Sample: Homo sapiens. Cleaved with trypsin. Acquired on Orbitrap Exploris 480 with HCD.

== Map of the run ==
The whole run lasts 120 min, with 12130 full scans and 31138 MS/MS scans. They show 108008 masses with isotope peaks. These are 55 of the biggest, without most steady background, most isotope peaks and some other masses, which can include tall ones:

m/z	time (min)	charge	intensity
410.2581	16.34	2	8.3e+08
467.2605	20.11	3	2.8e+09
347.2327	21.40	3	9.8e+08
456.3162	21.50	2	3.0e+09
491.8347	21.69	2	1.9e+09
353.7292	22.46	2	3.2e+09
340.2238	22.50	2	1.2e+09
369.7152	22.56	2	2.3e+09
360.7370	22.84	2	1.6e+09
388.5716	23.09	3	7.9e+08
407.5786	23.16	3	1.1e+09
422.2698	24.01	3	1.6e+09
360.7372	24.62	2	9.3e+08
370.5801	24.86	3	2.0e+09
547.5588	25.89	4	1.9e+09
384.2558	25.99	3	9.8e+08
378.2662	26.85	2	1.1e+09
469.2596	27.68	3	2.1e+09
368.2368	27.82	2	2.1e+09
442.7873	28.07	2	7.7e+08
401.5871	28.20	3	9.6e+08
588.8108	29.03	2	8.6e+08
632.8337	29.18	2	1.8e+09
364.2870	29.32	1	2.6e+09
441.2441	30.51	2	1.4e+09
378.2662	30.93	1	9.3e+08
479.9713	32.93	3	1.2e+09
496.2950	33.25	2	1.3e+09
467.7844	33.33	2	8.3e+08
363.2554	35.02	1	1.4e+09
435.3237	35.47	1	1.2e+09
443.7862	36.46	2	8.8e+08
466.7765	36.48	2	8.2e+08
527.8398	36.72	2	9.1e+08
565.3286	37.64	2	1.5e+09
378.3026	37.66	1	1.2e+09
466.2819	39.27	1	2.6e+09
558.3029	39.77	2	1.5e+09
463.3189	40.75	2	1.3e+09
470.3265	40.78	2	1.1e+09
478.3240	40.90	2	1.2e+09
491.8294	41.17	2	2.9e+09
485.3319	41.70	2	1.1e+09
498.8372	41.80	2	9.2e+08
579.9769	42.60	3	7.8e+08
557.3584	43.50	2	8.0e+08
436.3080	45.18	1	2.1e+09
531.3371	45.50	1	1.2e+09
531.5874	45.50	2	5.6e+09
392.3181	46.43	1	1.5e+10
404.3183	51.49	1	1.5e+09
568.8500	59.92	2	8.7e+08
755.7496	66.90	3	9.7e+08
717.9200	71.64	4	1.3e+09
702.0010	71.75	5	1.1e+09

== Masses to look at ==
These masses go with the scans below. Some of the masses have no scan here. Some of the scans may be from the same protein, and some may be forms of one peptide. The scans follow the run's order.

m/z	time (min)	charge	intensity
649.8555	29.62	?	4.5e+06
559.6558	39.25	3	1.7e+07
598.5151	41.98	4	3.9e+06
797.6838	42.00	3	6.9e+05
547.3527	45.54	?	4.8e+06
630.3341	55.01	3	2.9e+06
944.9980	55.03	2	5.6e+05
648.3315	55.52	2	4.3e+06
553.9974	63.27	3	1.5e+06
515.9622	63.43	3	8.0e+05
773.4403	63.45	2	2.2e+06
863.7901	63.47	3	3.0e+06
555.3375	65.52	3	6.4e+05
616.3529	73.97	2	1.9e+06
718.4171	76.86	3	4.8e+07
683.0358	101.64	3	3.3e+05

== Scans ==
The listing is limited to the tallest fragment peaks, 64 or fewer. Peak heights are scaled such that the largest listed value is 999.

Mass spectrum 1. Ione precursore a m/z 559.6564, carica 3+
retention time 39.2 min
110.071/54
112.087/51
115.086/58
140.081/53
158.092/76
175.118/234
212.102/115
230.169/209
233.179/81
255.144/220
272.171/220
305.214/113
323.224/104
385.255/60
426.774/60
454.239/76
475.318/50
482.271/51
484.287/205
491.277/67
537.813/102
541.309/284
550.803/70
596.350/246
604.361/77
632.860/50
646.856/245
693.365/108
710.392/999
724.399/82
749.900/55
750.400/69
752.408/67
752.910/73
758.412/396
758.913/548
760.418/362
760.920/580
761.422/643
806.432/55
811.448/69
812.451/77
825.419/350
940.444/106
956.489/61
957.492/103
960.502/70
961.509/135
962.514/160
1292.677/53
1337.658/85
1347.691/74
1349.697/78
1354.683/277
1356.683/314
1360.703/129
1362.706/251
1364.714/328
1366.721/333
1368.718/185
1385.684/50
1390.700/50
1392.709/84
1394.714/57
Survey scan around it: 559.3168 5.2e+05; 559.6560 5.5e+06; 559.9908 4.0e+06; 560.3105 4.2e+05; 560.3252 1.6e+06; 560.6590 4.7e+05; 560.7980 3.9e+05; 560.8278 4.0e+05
Ranking:
1) (+304.21)-K(+304.21)DDNPNLPR: 99%
Marked peaks:
112.087,Imm-R-NH3
158.092,y1-NH3
175.118,y1
255.144,y2-NH3
272.171,y2
305.214,tag ion
385.255,y3
426.774,b2 2+
482.271,y4-NH3
484.287,b3 2+
541.309,b4 2+
596.350,y5
646.856,b6 2+
693.365,y6-NH3
710.392,y6
825.419,y7
940.444,y8

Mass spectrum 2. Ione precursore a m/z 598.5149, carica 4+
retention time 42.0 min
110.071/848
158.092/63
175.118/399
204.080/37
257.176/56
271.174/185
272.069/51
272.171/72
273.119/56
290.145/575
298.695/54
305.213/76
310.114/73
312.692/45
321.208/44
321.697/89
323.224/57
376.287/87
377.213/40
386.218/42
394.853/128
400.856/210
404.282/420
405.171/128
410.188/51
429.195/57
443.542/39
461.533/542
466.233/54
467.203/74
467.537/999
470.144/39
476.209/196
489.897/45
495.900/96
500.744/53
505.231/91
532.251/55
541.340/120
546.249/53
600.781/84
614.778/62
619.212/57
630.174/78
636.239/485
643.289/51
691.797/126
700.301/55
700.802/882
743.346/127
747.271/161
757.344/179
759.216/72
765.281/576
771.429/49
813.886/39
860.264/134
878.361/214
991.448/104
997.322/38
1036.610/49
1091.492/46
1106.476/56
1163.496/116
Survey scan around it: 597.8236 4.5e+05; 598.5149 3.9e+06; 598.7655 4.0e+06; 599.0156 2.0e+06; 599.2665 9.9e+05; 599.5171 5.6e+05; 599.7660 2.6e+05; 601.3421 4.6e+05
Ranking:
1) (+304.21)-VHTEC(+57.02)C(+57.02)HGDLLEC(+57.02)ADDR: 99%
Marked peaks:
110.071,Imm-H
158.092,y1-NH3
175.118,y1
271.174,b2 2+
273.119,y2-NH3
290.145,y2
305.213,tag ion
310.114,y5-NH3 2+
312.692,b3-H2O 2+
321.697,b3 2+
376.287,a1
377.213,b4-H2O 2+
386.218,b4 2+
404.282,b1
405.171,y3
410.188,b7 3+
429.195,b8 3+
466.233,b5 2+
467.537,b9 3+
470.144,C(+57.02)HGD internal
476.209,y4
505.231,b10 3+
541.340,b2
546.249,b6 2+
614.778,b7 2+
619.212,y5-NH3
636.239,y5
643.289,b8 2+
691.797,b9-H2O 2+
700.802,b9 2+
747.271,y6-H2O
757.344,b10 2+
765.281,y6
771.429,b4
813.886,b11 2+
878.361,y7
991.448,y8
1091.492,b6
1106.476,y9
1163.496,y10

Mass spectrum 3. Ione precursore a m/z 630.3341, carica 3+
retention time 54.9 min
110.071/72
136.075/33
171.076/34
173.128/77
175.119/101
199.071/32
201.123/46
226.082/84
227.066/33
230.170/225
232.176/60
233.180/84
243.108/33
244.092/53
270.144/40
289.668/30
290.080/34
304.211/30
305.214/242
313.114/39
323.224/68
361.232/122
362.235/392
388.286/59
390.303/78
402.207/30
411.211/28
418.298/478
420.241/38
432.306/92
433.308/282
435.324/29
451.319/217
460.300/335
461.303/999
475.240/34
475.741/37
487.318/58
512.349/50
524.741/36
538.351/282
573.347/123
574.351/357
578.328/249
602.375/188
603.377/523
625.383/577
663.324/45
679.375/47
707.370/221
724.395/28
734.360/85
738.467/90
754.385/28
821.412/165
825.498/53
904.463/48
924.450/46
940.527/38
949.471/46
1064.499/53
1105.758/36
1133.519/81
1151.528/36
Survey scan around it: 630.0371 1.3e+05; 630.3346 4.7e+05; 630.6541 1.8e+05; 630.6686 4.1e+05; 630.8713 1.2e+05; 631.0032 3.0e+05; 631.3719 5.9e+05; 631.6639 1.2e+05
Ranking:
1) (+304.21)-IC(+57.02)ENQDSISSK(+304.21): 99%
Marked peaks:
305.214,tag ion
390.303,a1
418.298,b1
433.308,y1-H2O
451.319,y1
538.351,y2
578.328,b2
625.383,y3
679.375,a3
707.370,b3
738.467,y4
821.412,b4
825.498,y5
940.527,y6
949.471,b5
1064.499,b6
1133.519,b7-H2O
1151.528,b7

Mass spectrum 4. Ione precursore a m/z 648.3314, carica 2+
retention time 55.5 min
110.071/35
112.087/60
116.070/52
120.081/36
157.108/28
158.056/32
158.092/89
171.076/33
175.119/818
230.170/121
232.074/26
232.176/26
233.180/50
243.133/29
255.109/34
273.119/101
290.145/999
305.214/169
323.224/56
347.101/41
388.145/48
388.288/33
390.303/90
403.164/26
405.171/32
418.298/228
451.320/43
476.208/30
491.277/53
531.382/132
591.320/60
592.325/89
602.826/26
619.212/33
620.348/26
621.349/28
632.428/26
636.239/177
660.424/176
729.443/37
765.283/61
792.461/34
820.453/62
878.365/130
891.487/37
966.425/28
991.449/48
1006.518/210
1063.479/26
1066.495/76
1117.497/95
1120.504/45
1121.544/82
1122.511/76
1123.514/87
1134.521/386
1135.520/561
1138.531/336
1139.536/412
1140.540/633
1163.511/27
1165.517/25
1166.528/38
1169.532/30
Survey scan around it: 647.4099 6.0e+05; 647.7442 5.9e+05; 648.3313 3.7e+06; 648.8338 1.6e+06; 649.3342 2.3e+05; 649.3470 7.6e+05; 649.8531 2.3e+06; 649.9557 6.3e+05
Compared with scan 2, this peptide measures about 1095.38 Da lighter. Recurring here: scan 2's y1, y2, y3, y4, y5, y6 and y7.
Ranking:
1) (+304.21)-LLEC(+57.02)ADDR: 99%
Marked peaks:
112.087,Imm-R-NH3
157.108,y1-H2O
158.092,y1-NH3
175.119,y1
232.074,C(+57.02)A internal
243.133,LE internal
273.119,y2-NH3
290.145,y2
305.214,tag ion
347.101,C(+57.02)AD internal
388.145,y3-NH3
390.303,a1
403.164,LEC(+57.02) internal
405.171,y3
418.298,b1
476.208,y4
531.382,b2
619.212,y5-NH3
632.428,a3
636.239,y5
660.424,b3
765.283,y6
792.461,a4
820.453,b4
878.365,y7
891.487,b5
1006.518,b6
1121.544,b7

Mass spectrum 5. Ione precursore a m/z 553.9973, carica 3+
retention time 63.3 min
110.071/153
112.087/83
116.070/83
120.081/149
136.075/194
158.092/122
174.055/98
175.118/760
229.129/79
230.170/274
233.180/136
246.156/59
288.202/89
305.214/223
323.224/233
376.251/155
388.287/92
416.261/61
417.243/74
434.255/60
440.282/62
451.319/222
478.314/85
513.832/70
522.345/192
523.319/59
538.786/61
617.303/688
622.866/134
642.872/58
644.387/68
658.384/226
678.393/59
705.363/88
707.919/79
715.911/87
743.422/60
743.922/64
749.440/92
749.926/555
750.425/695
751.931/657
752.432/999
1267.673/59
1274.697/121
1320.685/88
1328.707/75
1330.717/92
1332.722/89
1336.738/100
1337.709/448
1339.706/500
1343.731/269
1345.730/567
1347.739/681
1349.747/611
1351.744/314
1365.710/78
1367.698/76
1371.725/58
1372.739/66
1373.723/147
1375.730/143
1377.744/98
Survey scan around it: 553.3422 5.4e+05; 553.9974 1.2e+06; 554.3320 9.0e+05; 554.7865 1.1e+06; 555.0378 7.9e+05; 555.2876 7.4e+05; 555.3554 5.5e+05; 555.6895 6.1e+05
Ranking:
1) (+304.21)-AFK(+304.21)AW(+31.99)AVAR: 90%
Marked peaks:
112.087,Imm-R-NH3
120.081,Imm-F
158.092,y1-NH3
175.118,y1
229.129,y2-NH3
246.156,y2
305.214,tag ion
376.251,b1
416.261,y4
478.314,b3 2+
513.832,b4 2+
523.319,b2
617.303,y5-NH3
622.866,b5 2+
642.872,y8 2+
658.384,b6 2+
705.363,y6
707.919,b7 2+

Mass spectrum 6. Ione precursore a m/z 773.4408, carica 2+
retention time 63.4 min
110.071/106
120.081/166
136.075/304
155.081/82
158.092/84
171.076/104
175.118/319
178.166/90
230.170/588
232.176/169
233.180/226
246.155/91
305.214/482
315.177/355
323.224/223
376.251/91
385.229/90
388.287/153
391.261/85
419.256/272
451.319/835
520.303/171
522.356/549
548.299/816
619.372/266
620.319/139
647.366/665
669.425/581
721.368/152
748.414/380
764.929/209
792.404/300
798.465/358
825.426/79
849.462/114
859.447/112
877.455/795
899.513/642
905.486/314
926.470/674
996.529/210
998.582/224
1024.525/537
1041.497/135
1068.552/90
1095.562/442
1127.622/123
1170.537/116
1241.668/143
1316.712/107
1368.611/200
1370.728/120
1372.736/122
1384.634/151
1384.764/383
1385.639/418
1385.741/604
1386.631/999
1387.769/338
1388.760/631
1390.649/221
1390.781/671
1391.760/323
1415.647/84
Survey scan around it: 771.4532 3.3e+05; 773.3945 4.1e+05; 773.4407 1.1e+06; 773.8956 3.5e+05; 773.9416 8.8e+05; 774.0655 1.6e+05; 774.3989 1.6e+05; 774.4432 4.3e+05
Ranking:
1) (+304.21)-NEVTEFAK(+304.21): 99%
Marked peaks:
120.081,Imm-F
305.214,tag ion
391.261,a1
419.256,b1
451.319,y1
520.303,a2
522.356,y2
548.299,b2
619.372,a3
647.366,b3
669.425,y3
748.414,b4
764.929,prec-NH3 2+
798.465,y4
849.462,a5
859.447,b5-H2O
877.455,b5
899.513,y5
996.529,a6
998.582,y6
1024.525,b6
1095.562,b7
1127.622,y7

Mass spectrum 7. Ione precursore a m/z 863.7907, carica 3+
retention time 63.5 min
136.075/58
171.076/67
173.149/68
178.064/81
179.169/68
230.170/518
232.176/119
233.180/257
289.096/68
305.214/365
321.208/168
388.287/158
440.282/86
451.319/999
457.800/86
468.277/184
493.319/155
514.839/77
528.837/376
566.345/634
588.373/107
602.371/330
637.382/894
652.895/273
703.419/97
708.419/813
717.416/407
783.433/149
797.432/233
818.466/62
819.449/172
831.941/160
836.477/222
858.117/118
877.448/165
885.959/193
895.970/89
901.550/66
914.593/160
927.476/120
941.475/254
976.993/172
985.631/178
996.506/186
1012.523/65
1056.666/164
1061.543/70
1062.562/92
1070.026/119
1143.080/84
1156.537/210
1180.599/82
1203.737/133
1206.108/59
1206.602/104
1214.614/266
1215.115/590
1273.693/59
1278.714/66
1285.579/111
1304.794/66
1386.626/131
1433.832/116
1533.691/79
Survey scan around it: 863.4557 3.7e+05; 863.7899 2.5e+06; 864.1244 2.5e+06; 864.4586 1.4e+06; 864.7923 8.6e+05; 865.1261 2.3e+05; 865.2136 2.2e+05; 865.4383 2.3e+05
Ranking: unknown

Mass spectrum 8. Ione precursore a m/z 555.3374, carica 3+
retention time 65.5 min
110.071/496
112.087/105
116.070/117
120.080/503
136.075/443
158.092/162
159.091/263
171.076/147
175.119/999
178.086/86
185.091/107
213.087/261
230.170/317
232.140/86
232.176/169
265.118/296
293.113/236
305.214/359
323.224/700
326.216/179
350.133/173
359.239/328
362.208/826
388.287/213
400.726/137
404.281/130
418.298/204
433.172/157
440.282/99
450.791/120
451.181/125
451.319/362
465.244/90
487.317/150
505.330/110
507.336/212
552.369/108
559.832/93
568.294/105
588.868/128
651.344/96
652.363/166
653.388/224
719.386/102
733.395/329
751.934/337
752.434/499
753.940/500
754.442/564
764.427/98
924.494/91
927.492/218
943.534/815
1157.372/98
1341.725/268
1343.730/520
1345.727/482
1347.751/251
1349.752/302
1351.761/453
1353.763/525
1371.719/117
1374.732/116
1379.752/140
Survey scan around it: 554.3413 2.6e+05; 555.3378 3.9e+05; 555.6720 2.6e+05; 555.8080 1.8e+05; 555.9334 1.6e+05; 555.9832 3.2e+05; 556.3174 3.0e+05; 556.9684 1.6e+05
Ranking:
1) (+304.21)-K(+304.21)YLYEIAR: 99%
Marked peaks:
112.087,Imm-R-NH3
136.075,Imm-Y
158.092,y1-NH3
175.119,y1
305.214,tag ion
359.239,y3
450.791,b2 2+
507.336,b3 2+
588.868,b4 2+
651.344,y5
653.388,b5 2+
764.427,y6
927.492,y7

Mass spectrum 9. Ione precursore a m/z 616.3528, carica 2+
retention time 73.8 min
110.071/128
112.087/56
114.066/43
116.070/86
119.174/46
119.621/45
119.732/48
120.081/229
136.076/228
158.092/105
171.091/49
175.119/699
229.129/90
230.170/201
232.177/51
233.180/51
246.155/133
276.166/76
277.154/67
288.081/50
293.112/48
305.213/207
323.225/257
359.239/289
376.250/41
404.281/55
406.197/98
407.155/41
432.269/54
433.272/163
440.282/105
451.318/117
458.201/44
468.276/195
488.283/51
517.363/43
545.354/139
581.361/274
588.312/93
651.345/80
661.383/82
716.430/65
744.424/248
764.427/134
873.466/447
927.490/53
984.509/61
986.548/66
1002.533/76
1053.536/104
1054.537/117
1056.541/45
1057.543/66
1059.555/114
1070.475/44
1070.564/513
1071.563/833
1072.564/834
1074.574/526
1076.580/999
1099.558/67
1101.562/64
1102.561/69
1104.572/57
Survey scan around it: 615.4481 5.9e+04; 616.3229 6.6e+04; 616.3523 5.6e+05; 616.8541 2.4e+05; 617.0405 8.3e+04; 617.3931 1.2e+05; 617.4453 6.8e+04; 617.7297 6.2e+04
Relative to scan 8, this peptide measures about 432.30 Da lighter. Shared peaks include scan 8's y1, y3, y5 and y6.
Ranking:
1) (+304.21)-YLYEIAR: 99%
Marked peaks:
112.087,Imm-R-NH3
136.076,Imm-Y
158.092,y1-NH3
175.119,y1
229.129,y2-NH3
246.155,y2
305.213,tag ion
359.239,y3
406.197,LYE internal
440.282,a1
468.276,b1
488.283,y4
581.361,b2
651.345,y5
716.430,a3
744.424,b3
764.427,y6
873.466,b4
986.548,b5

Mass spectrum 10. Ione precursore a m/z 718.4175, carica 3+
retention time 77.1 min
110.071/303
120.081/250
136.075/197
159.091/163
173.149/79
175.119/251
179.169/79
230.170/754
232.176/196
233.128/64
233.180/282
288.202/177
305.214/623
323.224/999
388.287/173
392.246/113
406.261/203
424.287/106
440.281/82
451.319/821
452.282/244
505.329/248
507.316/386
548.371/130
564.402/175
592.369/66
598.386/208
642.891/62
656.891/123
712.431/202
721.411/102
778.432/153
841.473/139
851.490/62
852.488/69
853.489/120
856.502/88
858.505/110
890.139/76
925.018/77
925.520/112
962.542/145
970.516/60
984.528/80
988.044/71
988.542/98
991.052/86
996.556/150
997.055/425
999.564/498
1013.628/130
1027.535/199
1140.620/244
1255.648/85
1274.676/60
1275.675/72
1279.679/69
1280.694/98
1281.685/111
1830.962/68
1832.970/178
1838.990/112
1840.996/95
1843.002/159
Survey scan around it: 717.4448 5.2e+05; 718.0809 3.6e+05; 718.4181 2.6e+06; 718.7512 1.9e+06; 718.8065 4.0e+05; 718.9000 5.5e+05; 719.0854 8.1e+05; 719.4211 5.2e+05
Ranking: unidentified

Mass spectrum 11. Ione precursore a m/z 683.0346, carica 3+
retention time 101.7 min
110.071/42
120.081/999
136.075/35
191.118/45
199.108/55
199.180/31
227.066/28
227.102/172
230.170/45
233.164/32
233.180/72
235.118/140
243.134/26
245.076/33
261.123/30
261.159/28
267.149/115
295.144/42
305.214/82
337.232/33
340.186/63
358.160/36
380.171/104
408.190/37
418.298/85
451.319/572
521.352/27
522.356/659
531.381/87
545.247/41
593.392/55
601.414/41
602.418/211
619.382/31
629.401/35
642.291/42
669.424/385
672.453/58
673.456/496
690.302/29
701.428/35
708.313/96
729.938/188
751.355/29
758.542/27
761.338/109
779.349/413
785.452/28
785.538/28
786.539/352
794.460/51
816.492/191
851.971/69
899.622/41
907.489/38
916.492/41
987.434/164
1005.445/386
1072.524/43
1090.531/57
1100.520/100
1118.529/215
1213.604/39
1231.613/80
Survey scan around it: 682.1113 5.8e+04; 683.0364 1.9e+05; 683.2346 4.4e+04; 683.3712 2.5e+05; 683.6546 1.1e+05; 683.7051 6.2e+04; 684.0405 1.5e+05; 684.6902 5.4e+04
Ranking:
1) HPYFYAPELLFFAK(+304.21): 99%
Marked peaks:
110.071,Imm-H
120.081,Imm-F
136.075,Imm-Y
199.108,PE-CO internal
227.102,PE internal
233.164,LF-CO internal
235.118,b2
243.134,EL internal
261.123,PY internal
261.159,LF internal
267.149,FF-CO internal
295.144,FF internal
305.214,tag ion
340.186,PEL internal
380.171,b3-H2O
408.190,PYF internal
451.319,y1
522.356,y2
545.247,b4
642.291,PYFYA internal
669.424,y3
690.302,b5-H2O
708.313,b5
751.355,a6
761.338,b6-H2O
779.349,b6
816.492,y4
987.434,b8-H2O
1005.445,b8
1090.531,a9
1100.520,b9-H2O
1118.529,b9
1213.604,b10-H2O
1231.613,b10

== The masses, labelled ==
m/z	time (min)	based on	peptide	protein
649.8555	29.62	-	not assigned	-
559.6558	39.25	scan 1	(+304.21)-K(+304.21)DDNPNLPR	ALB
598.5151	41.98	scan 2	(+304.21)-VHTEC(+57.02)C(+57.02)HGDLLEC(+57.02)ADDR	ALB
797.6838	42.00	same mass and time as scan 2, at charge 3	(+304.21)-VHTEC(+57.02)C(+57.02)HGDLLEC(+57.02)ADDR	ALB
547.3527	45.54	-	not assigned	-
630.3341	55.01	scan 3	(+304.21)-IC(+57.02)ENQDSISSK(+304.21)	ALB
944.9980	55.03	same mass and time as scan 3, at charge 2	(+304.21)-IC(+57.02)ENQDSISSK(+304.21)	ALB
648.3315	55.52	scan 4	(+304.21)-LLEC(+57.02)ADDR	ALB
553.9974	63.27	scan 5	(+304.21)-AFK(+304.21)AW(+31.99)AVAR	ALB
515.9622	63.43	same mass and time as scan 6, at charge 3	(+304.21)-NEVTEFAK(+304.21)	ALB
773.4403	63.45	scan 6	(+304.21)-NEVTEFAK(+304.21)	ALB
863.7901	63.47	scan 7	not assigned	-
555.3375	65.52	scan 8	(+304.21)-K(+304.21)YLYEIAR	ALB
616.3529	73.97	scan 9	(+304.21)-YLYEIAR	ALB
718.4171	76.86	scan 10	not assigned	-
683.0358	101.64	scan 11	HPYFYAPELLFFAK(+304.21)	ALB

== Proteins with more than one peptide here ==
- Scans 1, 2, 3, 4, 5, 6, 8, 9 and 11: 9 peptides of Albumin (ALB, P02768). These scans cover residues 68-75, 130-138, 161-168, 170-183, 234-242, 265-281 and 288-298 of its 609 residues.